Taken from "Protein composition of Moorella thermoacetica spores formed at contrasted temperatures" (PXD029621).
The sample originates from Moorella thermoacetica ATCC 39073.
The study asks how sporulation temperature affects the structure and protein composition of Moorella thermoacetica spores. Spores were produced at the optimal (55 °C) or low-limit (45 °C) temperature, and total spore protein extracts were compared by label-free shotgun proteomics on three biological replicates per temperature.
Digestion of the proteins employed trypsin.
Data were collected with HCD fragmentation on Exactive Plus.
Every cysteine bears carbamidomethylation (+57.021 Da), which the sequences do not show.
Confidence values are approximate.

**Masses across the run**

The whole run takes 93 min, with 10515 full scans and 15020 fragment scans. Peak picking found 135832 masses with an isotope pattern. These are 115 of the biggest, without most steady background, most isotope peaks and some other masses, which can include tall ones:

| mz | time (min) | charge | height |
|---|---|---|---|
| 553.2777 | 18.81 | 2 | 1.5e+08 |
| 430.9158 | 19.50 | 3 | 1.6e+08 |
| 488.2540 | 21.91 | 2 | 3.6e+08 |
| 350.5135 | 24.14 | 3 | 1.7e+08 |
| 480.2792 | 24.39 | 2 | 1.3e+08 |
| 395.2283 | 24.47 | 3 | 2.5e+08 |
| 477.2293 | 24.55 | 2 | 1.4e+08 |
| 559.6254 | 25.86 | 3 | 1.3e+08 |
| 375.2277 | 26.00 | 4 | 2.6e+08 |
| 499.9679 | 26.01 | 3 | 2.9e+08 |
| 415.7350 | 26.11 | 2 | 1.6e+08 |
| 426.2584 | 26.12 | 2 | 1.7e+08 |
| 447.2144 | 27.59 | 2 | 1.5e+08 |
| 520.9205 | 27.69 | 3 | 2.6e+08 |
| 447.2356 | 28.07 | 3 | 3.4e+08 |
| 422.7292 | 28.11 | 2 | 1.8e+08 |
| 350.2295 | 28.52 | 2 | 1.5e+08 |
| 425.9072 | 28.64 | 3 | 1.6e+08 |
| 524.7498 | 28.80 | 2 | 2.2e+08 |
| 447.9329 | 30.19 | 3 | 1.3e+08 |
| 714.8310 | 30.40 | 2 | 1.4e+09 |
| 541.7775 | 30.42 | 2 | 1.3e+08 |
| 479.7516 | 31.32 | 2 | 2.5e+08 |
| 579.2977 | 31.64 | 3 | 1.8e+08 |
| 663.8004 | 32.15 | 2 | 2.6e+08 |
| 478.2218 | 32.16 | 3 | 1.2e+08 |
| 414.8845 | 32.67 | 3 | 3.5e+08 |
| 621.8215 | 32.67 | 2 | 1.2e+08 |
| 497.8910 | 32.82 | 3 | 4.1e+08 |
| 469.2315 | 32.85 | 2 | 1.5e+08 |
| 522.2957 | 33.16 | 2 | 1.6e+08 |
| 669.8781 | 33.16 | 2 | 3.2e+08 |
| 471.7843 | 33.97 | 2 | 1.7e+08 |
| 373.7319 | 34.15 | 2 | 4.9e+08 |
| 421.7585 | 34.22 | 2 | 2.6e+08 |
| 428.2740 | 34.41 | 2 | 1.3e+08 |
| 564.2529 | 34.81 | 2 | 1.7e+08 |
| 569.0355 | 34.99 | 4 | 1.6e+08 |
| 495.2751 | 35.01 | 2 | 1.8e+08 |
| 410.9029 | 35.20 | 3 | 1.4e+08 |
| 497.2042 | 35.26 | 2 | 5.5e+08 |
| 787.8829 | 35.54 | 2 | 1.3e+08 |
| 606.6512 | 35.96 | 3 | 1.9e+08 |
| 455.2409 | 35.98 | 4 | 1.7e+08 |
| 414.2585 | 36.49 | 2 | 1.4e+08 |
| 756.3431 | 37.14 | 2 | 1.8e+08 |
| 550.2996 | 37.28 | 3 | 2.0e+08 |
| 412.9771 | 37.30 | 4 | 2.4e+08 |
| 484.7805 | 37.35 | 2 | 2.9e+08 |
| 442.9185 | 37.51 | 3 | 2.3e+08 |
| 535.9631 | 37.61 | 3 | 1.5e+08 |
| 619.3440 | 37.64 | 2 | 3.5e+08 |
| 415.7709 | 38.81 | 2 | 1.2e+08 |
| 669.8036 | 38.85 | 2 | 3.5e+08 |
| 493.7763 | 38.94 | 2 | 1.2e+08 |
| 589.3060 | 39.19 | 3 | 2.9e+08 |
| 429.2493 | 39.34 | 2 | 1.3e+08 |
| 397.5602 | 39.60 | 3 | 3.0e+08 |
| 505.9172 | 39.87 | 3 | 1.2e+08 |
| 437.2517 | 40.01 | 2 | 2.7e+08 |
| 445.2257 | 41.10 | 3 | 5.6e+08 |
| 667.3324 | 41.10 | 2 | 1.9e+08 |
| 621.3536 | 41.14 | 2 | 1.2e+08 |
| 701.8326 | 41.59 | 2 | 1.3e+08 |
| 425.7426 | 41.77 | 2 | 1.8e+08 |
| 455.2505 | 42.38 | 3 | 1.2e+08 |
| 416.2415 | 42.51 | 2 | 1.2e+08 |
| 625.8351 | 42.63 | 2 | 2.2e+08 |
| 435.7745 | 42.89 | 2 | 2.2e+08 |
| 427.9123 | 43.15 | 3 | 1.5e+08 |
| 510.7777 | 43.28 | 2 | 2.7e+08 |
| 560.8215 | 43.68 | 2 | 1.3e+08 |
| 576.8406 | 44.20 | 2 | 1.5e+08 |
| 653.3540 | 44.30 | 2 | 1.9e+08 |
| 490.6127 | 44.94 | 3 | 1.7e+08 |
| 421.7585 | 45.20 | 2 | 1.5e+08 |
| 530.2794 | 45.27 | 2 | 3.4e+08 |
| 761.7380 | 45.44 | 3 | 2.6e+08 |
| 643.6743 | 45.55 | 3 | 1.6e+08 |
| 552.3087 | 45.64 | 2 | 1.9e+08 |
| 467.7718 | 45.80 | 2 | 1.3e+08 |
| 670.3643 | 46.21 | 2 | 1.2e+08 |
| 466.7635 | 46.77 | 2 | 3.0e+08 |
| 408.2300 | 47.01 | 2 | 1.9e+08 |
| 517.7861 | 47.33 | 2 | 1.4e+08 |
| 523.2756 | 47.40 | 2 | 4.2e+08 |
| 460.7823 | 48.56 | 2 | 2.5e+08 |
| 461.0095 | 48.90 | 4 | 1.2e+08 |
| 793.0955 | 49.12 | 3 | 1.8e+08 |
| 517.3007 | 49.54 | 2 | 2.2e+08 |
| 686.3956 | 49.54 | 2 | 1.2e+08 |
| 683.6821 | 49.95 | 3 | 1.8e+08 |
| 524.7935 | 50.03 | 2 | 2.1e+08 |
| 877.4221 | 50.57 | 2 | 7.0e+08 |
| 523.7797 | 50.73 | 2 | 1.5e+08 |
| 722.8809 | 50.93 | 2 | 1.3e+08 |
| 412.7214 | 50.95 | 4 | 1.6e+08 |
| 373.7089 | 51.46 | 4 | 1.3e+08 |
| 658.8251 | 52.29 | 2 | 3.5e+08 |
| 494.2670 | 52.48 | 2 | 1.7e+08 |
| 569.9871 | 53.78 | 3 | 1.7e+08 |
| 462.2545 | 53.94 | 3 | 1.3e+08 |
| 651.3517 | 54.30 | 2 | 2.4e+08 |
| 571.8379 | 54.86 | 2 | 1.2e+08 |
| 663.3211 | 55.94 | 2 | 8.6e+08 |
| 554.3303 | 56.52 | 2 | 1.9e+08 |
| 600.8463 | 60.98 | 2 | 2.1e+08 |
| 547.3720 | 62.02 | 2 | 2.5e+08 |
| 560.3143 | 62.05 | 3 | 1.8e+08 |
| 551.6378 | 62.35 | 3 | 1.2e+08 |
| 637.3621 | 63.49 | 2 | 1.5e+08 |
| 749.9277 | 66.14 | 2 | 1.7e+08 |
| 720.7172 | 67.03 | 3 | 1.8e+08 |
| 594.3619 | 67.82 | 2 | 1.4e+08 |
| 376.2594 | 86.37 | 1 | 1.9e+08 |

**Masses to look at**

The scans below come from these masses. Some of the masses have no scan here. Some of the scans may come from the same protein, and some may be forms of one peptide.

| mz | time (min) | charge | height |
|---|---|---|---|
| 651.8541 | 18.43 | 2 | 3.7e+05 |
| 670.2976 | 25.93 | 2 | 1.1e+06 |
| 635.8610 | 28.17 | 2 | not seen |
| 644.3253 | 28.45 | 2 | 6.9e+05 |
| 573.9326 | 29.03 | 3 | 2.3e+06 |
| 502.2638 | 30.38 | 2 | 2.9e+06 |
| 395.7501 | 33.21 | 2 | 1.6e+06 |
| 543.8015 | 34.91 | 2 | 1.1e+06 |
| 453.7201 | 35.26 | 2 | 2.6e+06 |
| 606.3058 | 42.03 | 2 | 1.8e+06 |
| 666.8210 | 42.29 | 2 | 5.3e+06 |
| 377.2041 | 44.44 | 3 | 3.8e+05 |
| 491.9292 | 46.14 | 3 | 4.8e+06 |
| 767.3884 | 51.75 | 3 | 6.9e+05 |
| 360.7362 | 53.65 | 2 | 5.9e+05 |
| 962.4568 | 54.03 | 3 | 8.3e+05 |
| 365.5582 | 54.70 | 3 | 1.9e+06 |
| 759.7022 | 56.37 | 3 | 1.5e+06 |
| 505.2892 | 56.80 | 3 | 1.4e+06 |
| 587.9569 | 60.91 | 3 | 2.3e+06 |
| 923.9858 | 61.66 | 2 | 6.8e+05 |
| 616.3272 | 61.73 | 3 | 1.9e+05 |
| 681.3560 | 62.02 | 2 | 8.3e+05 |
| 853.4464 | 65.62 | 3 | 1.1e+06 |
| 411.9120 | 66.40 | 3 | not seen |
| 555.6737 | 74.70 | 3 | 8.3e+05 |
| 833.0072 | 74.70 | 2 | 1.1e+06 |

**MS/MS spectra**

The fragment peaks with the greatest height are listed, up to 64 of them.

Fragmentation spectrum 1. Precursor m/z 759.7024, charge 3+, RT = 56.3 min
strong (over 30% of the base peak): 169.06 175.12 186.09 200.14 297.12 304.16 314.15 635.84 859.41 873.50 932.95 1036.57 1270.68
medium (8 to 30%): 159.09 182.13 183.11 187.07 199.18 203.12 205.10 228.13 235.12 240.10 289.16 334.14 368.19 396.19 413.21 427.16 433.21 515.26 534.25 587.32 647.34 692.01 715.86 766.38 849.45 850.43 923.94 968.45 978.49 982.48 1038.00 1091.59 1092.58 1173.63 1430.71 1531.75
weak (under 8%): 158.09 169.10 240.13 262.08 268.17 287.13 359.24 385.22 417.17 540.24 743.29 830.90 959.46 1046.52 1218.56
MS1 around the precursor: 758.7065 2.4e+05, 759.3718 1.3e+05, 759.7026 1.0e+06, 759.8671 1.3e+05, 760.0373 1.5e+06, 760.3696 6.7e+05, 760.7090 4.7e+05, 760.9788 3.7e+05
Likeliest peptide: GQQVFGETCPHYLLLTEER [0.99]
From: Dihydropyrimidinase (Moth_1997, Q2RGZ6)
What each peak is: a2 (158.09), b2-NH3 (169.06), y1 (175.12), b2 (186.09), internal GE (187.07), internal QV-CO (200.14), internal FG (205.10), internal QV (228.13), internal PH (235.12), internal TC (262.08), y2-NH3 (287.13), b3-NH3 (297.12), y2 (304.16), b3 (314.15), internal FGE (334.14), a4 (385.22), b4-NH3 (396.19), b4 (413.21), y3 (433.21), y4 (534.25), y9++ (587.32), y10++ (635.84), y5 (647.34), y11++ (715.86), y12++ (766.38), y13++ (830.90), y14++ (859.41), y7 (873.50), y15-H2O++ (923.94), y15++ (932.95), y16++ (982.48), y8 (1036.57), y17-NH3++ (1038.00), y9 (1173.63), y10 (1270.68), y11 (1430.71), y12 (1531.75)

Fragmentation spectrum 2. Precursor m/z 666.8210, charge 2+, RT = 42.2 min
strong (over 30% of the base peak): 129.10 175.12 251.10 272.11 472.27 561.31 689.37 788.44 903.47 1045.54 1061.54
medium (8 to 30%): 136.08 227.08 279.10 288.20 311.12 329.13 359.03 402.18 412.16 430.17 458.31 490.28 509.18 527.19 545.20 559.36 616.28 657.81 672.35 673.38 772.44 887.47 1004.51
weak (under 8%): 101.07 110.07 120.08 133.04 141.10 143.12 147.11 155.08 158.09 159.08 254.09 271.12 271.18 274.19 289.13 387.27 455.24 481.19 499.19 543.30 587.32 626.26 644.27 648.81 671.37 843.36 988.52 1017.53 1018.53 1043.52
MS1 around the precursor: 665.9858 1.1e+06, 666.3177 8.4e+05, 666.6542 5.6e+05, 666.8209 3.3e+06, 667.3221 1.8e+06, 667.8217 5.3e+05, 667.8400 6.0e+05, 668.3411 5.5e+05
Likeliest peptide: no confident match

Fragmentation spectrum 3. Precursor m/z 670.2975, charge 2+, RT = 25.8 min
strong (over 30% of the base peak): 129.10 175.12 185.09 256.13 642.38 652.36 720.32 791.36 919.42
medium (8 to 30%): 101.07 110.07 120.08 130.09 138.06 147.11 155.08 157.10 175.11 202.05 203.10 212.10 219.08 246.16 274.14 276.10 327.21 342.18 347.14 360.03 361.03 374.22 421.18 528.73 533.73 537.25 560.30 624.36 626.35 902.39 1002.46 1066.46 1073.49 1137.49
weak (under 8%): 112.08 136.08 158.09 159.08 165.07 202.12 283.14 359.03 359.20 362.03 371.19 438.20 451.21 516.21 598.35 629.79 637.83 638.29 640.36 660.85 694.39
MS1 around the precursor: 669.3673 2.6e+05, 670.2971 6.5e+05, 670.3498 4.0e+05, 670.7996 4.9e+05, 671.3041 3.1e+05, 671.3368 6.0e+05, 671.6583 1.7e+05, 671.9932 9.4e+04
Likeliest peptide: TTAM[Oxidation]QACWQAR [0.99]
From: Methionine synthase (Moth_0833, Q2RK89)
What each peak is: imm(Q) (101.07), y1-NH3 (158.09), a2 (175.11), y1 (175.12), b2-H2O (185.09), b2 (203.10), internal AM[Oxidation] (219.08), y2 (246.16), b3-H2O (256.13), b3 (274.14), internal M[Oxidation]Q (276.10), internal AM[Oxidation]Q (347.14), y3 (374.22), b4 (421.18), y8++ (533.73), y4 (560.30), y5 (720.32), y6 (791.36), y7-NH3 (902.39), y7 (919.42), y8-CH4SO (1002.46), y8 (1066.46), y9-CH4SO (1073.49), y9 (1137.49)

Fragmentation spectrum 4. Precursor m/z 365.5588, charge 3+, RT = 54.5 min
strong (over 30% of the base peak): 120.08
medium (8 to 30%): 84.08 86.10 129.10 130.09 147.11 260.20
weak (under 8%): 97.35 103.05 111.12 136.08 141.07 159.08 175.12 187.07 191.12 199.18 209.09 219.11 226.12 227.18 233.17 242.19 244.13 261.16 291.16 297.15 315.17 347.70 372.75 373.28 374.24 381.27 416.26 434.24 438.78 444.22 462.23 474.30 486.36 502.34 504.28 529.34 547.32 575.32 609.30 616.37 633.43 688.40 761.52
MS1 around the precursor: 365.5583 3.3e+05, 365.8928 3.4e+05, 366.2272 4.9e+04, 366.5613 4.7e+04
Likeliest peptide: FADKFLLLK [0.99]
From: ABC transporter related protein (Moth_1464, Q2RIG5)
What each peak is: imm(K-NH3) (84.08), imm(L/I) (86.10), imm(F) (120.08), y1-H2O (129.10), y1-NH3 (130.09), y1 (147.11), internal AD-CO (159.08), internal AD (187.07), a2 (191.12), internal LL-CO (199.18), b2 (219.11), internal LL (227.18), internal FL-CO (233.17), y2-H2O (242.19), internal DK (244.13), y2 (260.20), internal FL (261.16), internal ADK (315.17), y6-NH3++ (372.75), y3 (373.28), internal FLL (374.24), y6++ (381.27), a4 (434.24), y7++ (438.78), b4-H2O (444.22), b4 (462.23), y8++ (474.30), y4 (486.36), internal KFLL (502.34), internal DKFL (504.28), b5 (609.30), y5 (633.43), y6 (761.52)

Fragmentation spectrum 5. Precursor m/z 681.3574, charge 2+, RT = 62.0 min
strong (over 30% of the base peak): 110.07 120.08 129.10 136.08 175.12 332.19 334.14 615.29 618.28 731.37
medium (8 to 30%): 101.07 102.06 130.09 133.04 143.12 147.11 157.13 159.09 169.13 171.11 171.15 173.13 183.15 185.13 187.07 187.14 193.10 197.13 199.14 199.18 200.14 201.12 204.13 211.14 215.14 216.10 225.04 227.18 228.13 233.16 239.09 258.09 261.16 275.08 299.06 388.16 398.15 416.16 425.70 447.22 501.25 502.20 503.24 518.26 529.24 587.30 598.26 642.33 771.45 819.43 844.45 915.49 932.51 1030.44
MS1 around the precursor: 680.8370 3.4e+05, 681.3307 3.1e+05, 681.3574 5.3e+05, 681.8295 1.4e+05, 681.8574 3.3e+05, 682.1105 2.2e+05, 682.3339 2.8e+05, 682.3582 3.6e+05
Likeliest peptide: GEFLAILGNN[Deamidated]GAGK [0.90] / GEFLAILGN[Deamidated]NGAGK [0.10]
From: ABC transporter related protein (Moth_1464, Q2RIG5)
What each peak is under the best match: imm(E) (102.06), imm(F) (120.08), y1-H2O (129.10), y1-NH3 (130.09), y1 (147.11), b2 (187.07), y2 (204.13), y4 (332.19), b3 (334.14), b4 (447.22), b5 (518.26), y7 (618.28), y8 (731.37), y9 (844.45), b9 (915.49)

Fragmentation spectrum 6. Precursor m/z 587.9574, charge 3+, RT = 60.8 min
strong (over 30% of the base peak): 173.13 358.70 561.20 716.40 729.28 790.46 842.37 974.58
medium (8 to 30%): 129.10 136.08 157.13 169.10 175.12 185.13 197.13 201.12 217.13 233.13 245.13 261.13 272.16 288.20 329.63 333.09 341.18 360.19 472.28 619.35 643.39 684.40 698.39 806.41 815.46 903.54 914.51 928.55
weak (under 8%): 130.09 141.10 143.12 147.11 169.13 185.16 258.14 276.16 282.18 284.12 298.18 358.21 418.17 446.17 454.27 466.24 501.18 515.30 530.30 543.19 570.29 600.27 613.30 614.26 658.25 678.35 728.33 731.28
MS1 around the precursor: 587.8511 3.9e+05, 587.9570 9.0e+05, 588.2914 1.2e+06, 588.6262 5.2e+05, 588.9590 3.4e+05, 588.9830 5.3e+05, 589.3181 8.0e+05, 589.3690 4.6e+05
Likeliest peptide: no peptide assigned

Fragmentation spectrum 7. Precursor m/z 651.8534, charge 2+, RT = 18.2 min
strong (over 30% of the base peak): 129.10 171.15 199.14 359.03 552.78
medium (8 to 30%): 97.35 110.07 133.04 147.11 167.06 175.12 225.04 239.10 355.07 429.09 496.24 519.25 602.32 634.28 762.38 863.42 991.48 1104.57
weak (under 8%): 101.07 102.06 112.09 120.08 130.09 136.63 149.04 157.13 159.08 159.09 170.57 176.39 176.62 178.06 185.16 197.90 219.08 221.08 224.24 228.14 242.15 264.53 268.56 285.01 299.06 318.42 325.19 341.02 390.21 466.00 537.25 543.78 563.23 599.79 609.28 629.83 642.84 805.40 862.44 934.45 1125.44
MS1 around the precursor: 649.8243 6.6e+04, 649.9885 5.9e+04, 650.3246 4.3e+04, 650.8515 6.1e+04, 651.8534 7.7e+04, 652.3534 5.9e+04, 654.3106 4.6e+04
Likeliest peptide: not identified

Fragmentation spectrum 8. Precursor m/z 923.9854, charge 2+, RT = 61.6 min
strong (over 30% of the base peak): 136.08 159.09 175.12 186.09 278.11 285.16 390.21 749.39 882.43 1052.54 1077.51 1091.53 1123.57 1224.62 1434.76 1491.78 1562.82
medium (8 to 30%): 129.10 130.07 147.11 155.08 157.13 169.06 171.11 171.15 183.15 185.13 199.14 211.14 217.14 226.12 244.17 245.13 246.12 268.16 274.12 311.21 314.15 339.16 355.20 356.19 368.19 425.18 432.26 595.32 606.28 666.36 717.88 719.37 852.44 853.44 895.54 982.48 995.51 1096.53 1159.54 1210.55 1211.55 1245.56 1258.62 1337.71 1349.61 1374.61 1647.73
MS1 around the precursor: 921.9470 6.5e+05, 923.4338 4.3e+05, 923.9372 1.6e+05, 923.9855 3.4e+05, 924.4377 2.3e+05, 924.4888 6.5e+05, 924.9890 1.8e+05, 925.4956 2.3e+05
Likeliest peptide: GQVAGPITAGLYLTDSAGR [0.99]
From: Methionine synthase (Moth_0833, Q2RK89)
What each peak is: imm(Y) (136.08), internal GP (155.08), b2-NH3 (169.06), internal VA (171.11), y1 (175.12), internal PI-CO (183.15), b2 (186.09), internal PI (211.14), internal AGP (226.12), internal GPI (268.16), b3 (285.16), b4-NH3 (339.16), b4 (356.19), y4 (390.21), y6 (606.28), y14++ (717.88), y7 (719.37), y8 (882.43), y9 (995.51), y10 (1052.54), y11 (1123.57), y12 (1224.62), y13 (1337.71), y14 (1434.76), y15 (1491.78), y16 (1562.82)

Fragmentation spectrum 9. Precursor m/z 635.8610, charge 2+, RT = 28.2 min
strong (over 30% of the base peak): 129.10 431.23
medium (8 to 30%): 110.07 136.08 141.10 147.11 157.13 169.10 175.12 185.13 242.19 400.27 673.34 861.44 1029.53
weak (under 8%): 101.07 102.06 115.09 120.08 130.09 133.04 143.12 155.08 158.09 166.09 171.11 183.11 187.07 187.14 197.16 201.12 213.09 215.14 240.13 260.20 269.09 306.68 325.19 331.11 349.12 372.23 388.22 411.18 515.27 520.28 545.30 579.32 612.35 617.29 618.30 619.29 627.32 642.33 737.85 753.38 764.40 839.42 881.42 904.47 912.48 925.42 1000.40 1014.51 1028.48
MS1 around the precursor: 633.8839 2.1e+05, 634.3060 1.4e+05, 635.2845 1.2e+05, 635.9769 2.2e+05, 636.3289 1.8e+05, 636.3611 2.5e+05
Likeliest peptide: LKPAPGFATPSGK [0.99]
From: Molybdopterin oxidoreductase (Moth_1243, Q2RJ32)
What each peak is: imm(F) (120.08), y1-H2O (129.10), y1-NH3 (130.09), y1 (147.11), b2 (242.19), y4 (388.22), y9++ (431.23), y11++ (515.27), y12++ (579.32), y8 (764.40), y9 (861.44), y11 (1029.53)

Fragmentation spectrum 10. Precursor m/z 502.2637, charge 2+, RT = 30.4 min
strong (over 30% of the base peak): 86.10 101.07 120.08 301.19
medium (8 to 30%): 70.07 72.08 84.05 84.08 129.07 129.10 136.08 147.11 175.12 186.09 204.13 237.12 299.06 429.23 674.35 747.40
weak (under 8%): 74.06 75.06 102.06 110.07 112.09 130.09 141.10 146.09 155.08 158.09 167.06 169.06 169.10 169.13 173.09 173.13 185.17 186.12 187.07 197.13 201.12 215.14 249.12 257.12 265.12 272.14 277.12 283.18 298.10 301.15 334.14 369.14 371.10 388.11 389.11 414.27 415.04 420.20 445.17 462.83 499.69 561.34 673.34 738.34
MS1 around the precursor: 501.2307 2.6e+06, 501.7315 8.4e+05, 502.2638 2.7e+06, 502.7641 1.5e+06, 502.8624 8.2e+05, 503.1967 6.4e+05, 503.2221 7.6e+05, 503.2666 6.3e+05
Likeliest peptide: AGQGEFIPGK [0.99]
From: Dihydropyrimidinase (Moth_1997, Q2RGZ6)
What each peak is: imm(P) (70.07), imm(E-H2O) (84.05), imm(K-NH3) (84.08), imm(L/I) (86.10), a2 (101.07), imm(E) (102.06), imm(F) (120.08), b2 (129.07), y1-H2O (129.10), y1-NH3 (130.09), y1 (147.11), internal PG (155.08), internal GQ-CO (158.09), internal GE-H2O (169.06), internal GQ (186.09), y2-H2O (186.12), internal GE (187.07), y2 (204.13), internal EF-CO (249.12), b3 (257.12), internal EF (277.12), y3-H2O (283.18), y3 (301.19), internal GEF (334.14), y4 (414.27), y8-H2O++ (429.23), y5 (561.34), y7 (747.40)

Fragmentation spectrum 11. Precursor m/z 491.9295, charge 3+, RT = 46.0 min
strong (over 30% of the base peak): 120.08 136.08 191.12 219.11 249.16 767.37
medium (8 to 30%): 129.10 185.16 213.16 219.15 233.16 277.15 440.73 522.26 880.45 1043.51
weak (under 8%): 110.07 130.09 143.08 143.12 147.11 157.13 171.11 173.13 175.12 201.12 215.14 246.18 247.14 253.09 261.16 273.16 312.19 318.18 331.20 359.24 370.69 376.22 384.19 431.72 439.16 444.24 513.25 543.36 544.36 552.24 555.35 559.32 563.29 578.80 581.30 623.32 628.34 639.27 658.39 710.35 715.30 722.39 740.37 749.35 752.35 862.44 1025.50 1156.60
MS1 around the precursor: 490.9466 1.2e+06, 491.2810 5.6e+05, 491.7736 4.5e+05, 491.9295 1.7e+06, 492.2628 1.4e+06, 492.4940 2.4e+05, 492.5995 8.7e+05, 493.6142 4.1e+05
Likeliest peptide: none found

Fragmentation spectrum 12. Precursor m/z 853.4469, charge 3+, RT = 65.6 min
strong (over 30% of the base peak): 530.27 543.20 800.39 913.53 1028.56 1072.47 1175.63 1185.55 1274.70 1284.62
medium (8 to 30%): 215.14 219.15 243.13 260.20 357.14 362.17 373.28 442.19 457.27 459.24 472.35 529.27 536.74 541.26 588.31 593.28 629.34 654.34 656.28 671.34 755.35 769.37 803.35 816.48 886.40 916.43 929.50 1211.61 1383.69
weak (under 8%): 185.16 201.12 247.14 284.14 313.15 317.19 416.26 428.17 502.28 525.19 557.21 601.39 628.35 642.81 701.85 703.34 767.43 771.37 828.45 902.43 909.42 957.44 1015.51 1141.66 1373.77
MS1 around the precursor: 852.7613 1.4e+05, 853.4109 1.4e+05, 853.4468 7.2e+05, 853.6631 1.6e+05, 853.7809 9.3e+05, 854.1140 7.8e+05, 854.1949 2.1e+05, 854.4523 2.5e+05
Likeliest peptide: KGCLAPGSDADLVVFDPSQEVILK [0.99]
From: Dihydropyrimidinase (Moth_1997, Q2RGZ6)
What each peak is: internal VF-CO (219.15), internal VF (247.14), y2 (260.20), internal PSQ (313.15), internal PGSD (357.14), internal VFD (362.17), y3 (373.28), internal DPSQ (428.17), internal PSQE (442.19), y8++ (457.27), b4 (459.24), y4 (472.35), a5 (502.28), b5 (530.27), b11++ (536.74), internal PSQEV (541.26), internal PGSDAD (543.20), b12++ (593.28), y5 (601.39), y11-NH3++ (629.34), b13++ (642.81), internal PSQEVI (654.34), y7 (816.48), b9 (886.40), y8 (913.53), b10 (957.44), y9 (1028.56), b11 (1072.47), y10 (1175.63), b12 (1185.55), y11 (1274.70), b13 (1284.62), y12 (1373.77), b14 (1383.69)

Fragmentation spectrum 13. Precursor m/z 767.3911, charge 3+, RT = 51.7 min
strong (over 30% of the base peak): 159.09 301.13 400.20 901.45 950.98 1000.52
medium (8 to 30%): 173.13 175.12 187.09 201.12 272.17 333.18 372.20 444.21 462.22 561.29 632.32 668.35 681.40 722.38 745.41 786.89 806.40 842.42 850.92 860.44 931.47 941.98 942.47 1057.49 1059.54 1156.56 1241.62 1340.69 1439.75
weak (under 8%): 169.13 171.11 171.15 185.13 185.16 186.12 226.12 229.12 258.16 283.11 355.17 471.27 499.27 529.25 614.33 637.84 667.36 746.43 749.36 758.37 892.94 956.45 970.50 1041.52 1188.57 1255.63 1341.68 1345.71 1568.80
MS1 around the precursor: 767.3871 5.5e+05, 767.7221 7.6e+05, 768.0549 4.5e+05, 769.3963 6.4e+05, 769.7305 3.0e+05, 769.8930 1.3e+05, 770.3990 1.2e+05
Likeliest peptide: GGWVVTQERVEQADIAVEGEK [0.99]
From: Dihydropyrimidinase (Moth_1997, Q2RGZ6)
What each peak is: imm(W) (159.09), internal AV (171.11), internal VT-CO (173.13), internal IA (185.13), internal VT (201.12), internal VE (229.12), b3 (301.13), y3 (333.18), a4 (372.20), b4 (400.20), y4-H2O (444.21), y4 (462.22), a5 (471.27), b5 (499.27), y5 (561.29), y6 (632.32), y13++ (722.38), y7 (745.41), y14++ (786.89), y8-H2O (842.42), y15++ (850.92), y8 (860.44), y16-NH3++ (892.94), y16++ (901.45), y9 (931.47), y17-H2O++ (941.98), y17-NH3++ (942.47), y17++ (950.98), y18++ (1000.52), y10-H2O (1041.52), y10 (1059.54), y11 (1188.57), b11 (1241.62)

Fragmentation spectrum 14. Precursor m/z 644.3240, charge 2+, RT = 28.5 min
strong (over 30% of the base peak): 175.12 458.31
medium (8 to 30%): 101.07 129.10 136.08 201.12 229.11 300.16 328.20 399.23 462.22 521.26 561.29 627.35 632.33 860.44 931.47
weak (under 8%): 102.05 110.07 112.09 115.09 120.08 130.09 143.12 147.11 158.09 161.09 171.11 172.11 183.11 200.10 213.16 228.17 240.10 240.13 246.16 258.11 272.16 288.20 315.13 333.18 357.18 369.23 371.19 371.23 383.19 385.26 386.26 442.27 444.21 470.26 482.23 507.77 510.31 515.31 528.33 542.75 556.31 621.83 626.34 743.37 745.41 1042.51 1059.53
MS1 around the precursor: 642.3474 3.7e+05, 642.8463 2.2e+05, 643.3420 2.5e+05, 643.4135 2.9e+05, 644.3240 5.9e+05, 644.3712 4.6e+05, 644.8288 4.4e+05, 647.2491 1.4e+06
Compared with scan 13, this peptide measures about 1012.52 Da lighter. Recurring here: scan 13's y3, y4, y5, y6, y7, y8, y9 and y10.
Likeliest peptide: VEQADIAVEGEK [0.99]
From: Dihydropyrimidinase (Moth_1997, Q2RGZ6)
What each peak is: imm(Q) (101.07), imm(E) (102.05), y1-H2O (129.10), y1-NH3 (130.09), y1 (147.11), a2 (201.12), internal ADI (300.16), internal QAD (315.13), y3 (333.18), b3 (357.18), internal DIAV (399.23), y4-H2O (444.21), y4 (462.22), y10-H2O++ (521.26), y5 (561.29), y6 (632.33), y7 (745.41), y8 (860.44), y9 (931.47), y10-NH3 (1042.51), y10 (1059.53)

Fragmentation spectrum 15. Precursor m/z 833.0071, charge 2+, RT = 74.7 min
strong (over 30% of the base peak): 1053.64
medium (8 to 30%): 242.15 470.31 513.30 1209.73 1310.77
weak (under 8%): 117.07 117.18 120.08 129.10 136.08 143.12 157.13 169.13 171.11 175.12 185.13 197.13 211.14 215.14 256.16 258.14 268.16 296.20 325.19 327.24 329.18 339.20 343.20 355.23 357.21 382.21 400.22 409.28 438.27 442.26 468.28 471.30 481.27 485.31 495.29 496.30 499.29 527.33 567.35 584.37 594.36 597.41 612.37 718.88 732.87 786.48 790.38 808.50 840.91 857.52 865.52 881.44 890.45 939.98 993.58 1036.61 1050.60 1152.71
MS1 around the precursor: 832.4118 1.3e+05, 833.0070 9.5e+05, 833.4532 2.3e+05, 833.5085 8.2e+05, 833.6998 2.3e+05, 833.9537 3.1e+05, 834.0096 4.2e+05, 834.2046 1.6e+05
Likeliest peptide: VAALTGVPVATIVNLAR [0.99]
From: Molybdopterin oxidoreductase (Moth_1243, Q2RJ32)
What each peak is: a2 (143.12), internal AL-CO (157.13), internal VP-CO (169.13), b2 (171.11), y1 (175.12), internal AL (185.13), internal VP (197.13), internal LT (215.14), b3 (242.15), internal AAL (256.16), internal TGV (258.14), internal PVA (268.16), internal VPV (296.20), a4 (327.24), internal ALTG (343.20), b4 (355.23), internal AALT (357.21), b5-H2O (438.27), a6 (485.31), b6-H2O (495.29), b6 (513.30), y10++ (527.33), a7 (584.37), b7-H2O (594.36), b7 (612.37), y7 (786.48), y8 (857.52), y10-NH3 (1036.61), y10 (1053.64), y11 (1152.71), y12 (1209.73), y13 (1310.77)

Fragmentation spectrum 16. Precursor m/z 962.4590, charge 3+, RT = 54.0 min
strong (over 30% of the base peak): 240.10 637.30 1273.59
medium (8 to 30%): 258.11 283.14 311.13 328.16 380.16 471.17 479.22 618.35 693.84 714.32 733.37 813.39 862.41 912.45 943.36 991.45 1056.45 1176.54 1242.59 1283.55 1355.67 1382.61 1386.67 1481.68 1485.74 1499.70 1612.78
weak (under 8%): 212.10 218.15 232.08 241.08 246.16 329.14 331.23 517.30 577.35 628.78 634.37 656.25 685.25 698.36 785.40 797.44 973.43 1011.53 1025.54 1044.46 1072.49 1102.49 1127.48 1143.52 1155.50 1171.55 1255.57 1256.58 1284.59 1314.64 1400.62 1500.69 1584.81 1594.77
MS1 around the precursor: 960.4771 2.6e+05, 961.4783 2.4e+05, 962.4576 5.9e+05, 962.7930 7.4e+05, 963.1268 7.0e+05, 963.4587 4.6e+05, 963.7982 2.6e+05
Likeliest peptide: EQACVDYGLHQVVLPGQEEDTGELAK [0.99]
From: Dihydropyrimidinase (Moth_1997, Q2RGZ6)
What each peak is: y2 (218.15), internal AC (232.08), b2-H2O (240.10), b2-NH3 (241.08), b2 (258.11), internal PGQ (283.14), b3-H2O (311.13), b3 (329.14), y3 (331.23), b4-H2O (471.17), y5 (517.30), y6 (618.35), y12-NH3++ (628.78), y12++ (637.30), internal PGQEED (656.25), y13++ (693.84), y7 (733.37), y8 (862.41), y9 (991.45), y10-NH3 (1102.49), b10-H2O (1155.50), y11 (1176.54), y12-H2O (1255.57), y12-NH3 (1256.58), y12 (1273.59), b11-H2O (1283.55), y24++ (1314.64), b12-H2O (1382.61), y13 (1386.67), b12 (1400.62), b13-H2O (1481.68), y14 (1485.74), b13 (1499.70), y15 (1584.81), b14-H2O (1594.77), b14 (1612.78)

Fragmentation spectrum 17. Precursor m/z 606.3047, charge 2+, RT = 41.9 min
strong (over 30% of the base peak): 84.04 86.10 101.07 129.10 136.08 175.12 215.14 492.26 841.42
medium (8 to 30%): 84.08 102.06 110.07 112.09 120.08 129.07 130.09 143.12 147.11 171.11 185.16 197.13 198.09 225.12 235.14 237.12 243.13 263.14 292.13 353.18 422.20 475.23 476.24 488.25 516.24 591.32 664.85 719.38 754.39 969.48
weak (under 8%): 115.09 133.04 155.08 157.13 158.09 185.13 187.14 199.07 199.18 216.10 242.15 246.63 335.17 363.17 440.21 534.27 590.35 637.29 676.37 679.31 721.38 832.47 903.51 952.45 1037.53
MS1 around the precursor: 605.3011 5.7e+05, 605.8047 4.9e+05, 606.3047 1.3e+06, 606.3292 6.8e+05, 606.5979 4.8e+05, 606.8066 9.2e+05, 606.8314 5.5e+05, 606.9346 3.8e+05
Likeliest peptide: EIQSYVPGYR [0.99]
From: Acetaldehyde dehydrogenase (Moth_1776, Q2RHL2)
What each peak is: imm(E-H2O) (84.04), imm(L/I) (86.10), imm(Q) (101.07), a1 (102.06), imm(R-NH3) (112.09), imm(Y) (136.08), internal PG (155.08), y1-NH3 (158.09), y1 (175.12), internal VP (197.13), internal QS-H2O (198.09), a2 (215.14), internal QS (216.10), b2-H2O (225.12), internal YV-CO (235.14), internal IQ (242.15), b2 (243.13), internal YV (263.14), b3-H2O (353.18), b4-H2O (440.21), y4-NH3 (475.23), y8-H2O++ (476.24), y4 (492.26), y5 (591.32), y6 (754.39), y7 (841.42), y8-NH3 (952.45), y8 (969.48)

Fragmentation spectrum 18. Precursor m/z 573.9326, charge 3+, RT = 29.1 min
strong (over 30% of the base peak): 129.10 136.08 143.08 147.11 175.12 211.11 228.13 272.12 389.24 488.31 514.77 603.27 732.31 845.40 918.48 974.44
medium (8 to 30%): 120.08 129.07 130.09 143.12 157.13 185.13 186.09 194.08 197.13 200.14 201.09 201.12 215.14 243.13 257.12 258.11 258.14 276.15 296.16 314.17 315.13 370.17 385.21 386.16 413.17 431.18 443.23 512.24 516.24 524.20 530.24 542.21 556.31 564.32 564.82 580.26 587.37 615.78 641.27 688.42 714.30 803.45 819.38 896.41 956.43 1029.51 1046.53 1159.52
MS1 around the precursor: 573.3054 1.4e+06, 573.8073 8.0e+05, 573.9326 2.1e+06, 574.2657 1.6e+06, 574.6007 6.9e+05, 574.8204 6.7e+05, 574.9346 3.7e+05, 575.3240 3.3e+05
Likeliest peptide: unknown
Part of the spectrum fits: VQDDTVVIEK, 2+, precursor 573.31. Ions: y1 (147.11), b2 (228.13), y2 (276.15), y3 (389.24), y4 (488.31), y5 (587.37), y6 (688.42), y7 (803.45), y8 (918.48), y9 (1046.53)

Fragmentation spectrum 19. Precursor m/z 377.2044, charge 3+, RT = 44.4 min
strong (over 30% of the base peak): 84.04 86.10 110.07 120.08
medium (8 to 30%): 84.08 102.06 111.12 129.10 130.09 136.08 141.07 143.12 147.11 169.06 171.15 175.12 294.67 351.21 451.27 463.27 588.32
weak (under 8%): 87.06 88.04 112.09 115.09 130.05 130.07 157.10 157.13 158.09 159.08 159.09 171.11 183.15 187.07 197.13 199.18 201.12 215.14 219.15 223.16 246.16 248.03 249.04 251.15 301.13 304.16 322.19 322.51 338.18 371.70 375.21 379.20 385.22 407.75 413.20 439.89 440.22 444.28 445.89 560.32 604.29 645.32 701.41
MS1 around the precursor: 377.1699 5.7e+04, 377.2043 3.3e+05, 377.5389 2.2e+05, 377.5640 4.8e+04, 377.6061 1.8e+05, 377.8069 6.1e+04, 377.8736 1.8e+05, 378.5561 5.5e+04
Likeliest peptide: EGELLHLYR [0.99]
From: ATP-dependent DNA helicase (Moth_2014, Q2RGX9)
What each peak is: imm(E-H2O) (84.04), imm(L/I) (86.10), a1 (102.06), imm(H) (110.07), imm(R-NH3) (112.09), imm(Y) (136.08), y1-NH3 (158.09), a2 (159.08), b2-H2O (169.06), y1 (175.12), b2 (187.07), internal LH-CO (223.16), internal LH (251.15), y4++ (294.67), y2 (338.18), y5++ (351.21), y6++ (407.75), y3 (451.27), y7-H2O++ (463.27), y4 (588.32), y5 (701.41)

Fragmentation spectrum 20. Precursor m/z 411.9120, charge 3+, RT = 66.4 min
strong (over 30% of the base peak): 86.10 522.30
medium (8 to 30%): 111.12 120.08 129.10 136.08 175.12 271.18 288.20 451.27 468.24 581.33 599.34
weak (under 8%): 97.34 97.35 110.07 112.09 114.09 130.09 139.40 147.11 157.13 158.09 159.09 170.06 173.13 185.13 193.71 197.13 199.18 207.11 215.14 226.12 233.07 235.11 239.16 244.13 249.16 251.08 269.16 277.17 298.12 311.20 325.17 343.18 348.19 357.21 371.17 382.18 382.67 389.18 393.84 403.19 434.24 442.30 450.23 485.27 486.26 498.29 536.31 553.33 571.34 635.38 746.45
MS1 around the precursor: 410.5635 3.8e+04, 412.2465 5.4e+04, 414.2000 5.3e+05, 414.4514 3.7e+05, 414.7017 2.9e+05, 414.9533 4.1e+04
Likeliest peptide: EIKDILAYLR [0.99]
From: ATP-dependent DNA helicase (Moth_2014, Q2RGX9)
What each peak is: imm(L/I) (86.10), imm(R-NH3) (112.09), imm(Y) (136.08), internal LA-CO (157.13), y1-NH3 (158.09), y1 (175.12), internal LA (185.13), internal AY-CO (207.11), a2 (215.14), internal AY (235.11), internal KD (244.13), y2-NH3 (271.18), y2 (288.20), internal LAY (348.19), internal IKD (357.21), y3-NH3 (434.24), y3 (451.27), b4-H2O (468.24), b4 (486.26), y4 (522.30), a5 (571.34), b5-H2O (581.33), b5 (599.34), y5 (635.38)

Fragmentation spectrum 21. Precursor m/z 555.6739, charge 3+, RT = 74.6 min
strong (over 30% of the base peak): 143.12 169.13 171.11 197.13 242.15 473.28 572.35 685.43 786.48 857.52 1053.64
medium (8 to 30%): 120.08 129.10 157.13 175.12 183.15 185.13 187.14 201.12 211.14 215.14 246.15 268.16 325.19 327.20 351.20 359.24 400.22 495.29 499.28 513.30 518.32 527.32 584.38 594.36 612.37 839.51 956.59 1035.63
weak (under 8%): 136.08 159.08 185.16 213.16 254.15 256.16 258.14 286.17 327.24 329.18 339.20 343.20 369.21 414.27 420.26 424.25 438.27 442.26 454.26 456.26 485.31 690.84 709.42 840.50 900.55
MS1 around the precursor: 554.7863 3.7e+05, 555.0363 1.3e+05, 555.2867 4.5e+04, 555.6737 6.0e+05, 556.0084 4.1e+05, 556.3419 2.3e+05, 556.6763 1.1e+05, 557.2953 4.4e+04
The same neutral mass as scan 15, in a different charge state and at about the same time. Shared peaks include that scan's b3, b6, b7, y1, y7, y8, y10 and y10++.
Likeliest peptide: VAALTGVPVATIVNLAR [0.99]
From: Molybdopterin oxidoreductase (Moth_1243, Q2RJ32)
What each peak is: a2 (143.12), internal AL-CO (157.13), internal TG (159.08), internal VP-CO (169.13), b2 (171.11), y1 (175.12), internal AL (185.13), internal IV-CO (185.16), internal LT-CO (187.14), internal VP (197.13), internal IV (213.16), internal LT (215.14), b3 (242.15), y2 (246.15), internal GVP (254.15), internal AAL (256.16), internal TGV (258.14), internal PVA (268.16), internal ALT (286.17), internal IVN (327.20), internal ALTG (343.20), y3 (359.24), internal PVAT (369.21), y8-H2O++ (420.26), b5-H2O (438.27), y4 (473.28), a6 (485.31), b6-H2O (495.29), b6 (513.30), y10-H2O++ (518.32), y10++ (527.32), y5 (572.35), a7 (584.38), b7-H2O (594.36), b7 (612.37), y6 (685.43), b8 (709.42), y7 (786.48), y8-H2O (839.51), y8 (857.52), y9 (956.59), y10-H2O (1035.63), y10 (1053.64)

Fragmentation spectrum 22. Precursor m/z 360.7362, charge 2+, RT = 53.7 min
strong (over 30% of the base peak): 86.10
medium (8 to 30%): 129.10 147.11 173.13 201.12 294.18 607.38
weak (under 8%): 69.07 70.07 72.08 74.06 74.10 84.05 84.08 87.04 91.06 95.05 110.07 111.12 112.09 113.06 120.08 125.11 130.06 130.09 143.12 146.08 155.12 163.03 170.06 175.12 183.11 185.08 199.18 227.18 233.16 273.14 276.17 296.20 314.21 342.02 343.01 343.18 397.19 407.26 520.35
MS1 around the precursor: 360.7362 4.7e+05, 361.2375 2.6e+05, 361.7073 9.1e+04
Likeliest peptide: unassigned

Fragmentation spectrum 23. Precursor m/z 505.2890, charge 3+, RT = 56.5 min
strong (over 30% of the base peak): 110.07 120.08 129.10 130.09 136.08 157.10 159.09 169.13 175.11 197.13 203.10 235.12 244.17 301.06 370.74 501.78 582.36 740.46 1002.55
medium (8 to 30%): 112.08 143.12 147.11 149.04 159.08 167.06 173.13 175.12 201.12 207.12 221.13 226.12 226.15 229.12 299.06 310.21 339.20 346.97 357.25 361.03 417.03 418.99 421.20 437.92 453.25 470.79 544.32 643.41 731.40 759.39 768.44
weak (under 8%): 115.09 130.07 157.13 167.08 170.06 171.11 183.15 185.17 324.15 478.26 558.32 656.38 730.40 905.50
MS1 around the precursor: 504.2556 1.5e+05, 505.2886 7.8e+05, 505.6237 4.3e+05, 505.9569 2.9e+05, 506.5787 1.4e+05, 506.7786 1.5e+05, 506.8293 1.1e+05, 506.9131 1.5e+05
Likeliest peptide: TTPVIPHWPQLPK [0.99]
From: Methionine synthase (Moth_0833, Q2RK89)
What each peak is: imm(H) (110.07), y1-H2O (129.10), y1-NH3 (130.09), y1 (147.11), imm(W) (159.09), a2 (175.11), b2 (203.10), y2-H2O (226.15), y2 (244.17), internal PVI (310.21), internal PQL (339.20), y3 (357.25), internal PHW (421.20), y11+++ (437.92), y7++ (453.25), y8++ (501.78), internal PVIPH (544.32), y9++ (558.32), y5 (582.36), y11++ (656.38), internal PVIPHW (730.40), internal PHWPQL (759.39), y6 (768.44), y7 (905.50), y8 (1002.55)

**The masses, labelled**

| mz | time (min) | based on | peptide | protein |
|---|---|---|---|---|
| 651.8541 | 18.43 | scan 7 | unknown | - |
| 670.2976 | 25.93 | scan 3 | TTAM[Oxidation]QACWQAR | Methionine synthase (Q2RK89) |
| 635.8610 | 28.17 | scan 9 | LKPAPGFATPSGK | Molybdopterin oxidoreductase (Q2RJ32) |
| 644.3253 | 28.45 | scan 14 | VEQADIAVEGEK | Dihydropyrimidinase (Q2RGZ6) |
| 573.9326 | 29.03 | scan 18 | unknown | - |
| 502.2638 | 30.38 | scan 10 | AGQGEFIPGK | Dihydropyrimidinase (Q2RGZ6) |
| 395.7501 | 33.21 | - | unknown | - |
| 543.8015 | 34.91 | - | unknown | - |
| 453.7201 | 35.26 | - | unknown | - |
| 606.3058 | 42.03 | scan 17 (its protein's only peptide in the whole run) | EIQSYVPGYR | Moth_1776 (rests on one peptide) |
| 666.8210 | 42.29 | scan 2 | unknown | - |
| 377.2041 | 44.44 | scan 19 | EGELLHLYR | ATP-dependent DNA helicase (Q2RGX9) |
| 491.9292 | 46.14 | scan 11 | unknown | - |
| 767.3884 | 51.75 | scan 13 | GGWVVTQERVEQADIAVEGEK | Dihydropyrimidinase (Q2RGZ6) |
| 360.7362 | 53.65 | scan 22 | unknown | - |
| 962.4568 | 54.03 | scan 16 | EQACVDYGLHQVVLPGQEEDTGELAK | Dihydropyrimidinase (Q2RGZ6) |
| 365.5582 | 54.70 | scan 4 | FADKFLLLK | ABC transporter related protein (Q2RIG5) |
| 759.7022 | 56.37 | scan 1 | GQQVFGETCPHYLLLTEER | Dihydropyrimidinase (Q2RGZ6) |
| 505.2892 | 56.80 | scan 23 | TTPVIPHWPQLPK | Methionine synthase (Q2RK89) |
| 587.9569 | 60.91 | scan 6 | unknown | - |
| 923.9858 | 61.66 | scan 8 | GQVAGPITAGLYLTDSAGR | Methionine synthase (Q2RK89) |
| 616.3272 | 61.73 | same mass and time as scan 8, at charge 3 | GQVAGPITAGLYLTDSAGR | Methionine synthase (Q2RK89) |
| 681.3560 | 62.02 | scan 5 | GEFLAILGNN[Deamidated]GAGK (site uncertain) | ABC transporter related protein (Q2RIG5) |
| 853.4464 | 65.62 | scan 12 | KGCLAPGSDADLVVFDPSQEVILK | Dihydropyrimidinase (Q2RGZ6) |
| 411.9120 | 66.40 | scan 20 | EIKDILAYLR | ATP-dependent DNA helicase (Q2RGX9) |
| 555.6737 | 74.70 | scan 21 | VAALTGVPVATIVNLAR | Molybdopterin oxidoreductase (Q2RJ32) |
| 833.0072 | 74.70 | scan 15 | VAALTGVPVATIVNLAR | Molybdopterin oxidoreductase (Q2RJ32) |

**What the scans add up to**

- Scans 1, 10, 12, 13, 14 and 16: 6 peptides of Dihydropyrimidinase (Moth_1997, Q2RGZ6). These scans cover residues 7-27, 115-140, 254-272, 376-399 and 441-450 of its 454 residues.
- Scans 3, 8 and 23: 3 peptides of Methionine synthase (Moth_0833, Q2RK89). These scans cover residues 30-42, 135-153 and 168-178 of its 355 residues.
- Scans 4 and 5: 2 peptides of ABC transporter related protein (Moth_1464, Q2RIG5). These scans cover residues 28-41 and 202-210 of its 255 residues.
- Scans 9, 15 and 21: 2 peptides of Molybdopterin oxidoreductase (Moth_1243, Q2RJ32). These scans cover residues 264-280 and 507-519 of its 662 residues.
- Scans 19 and 20: 2 peptides of ATP-dependent DNA helicase (Moth_2014, Q2RGX9). These scans cover residues 315-323 and 389-398 of its 729 residues.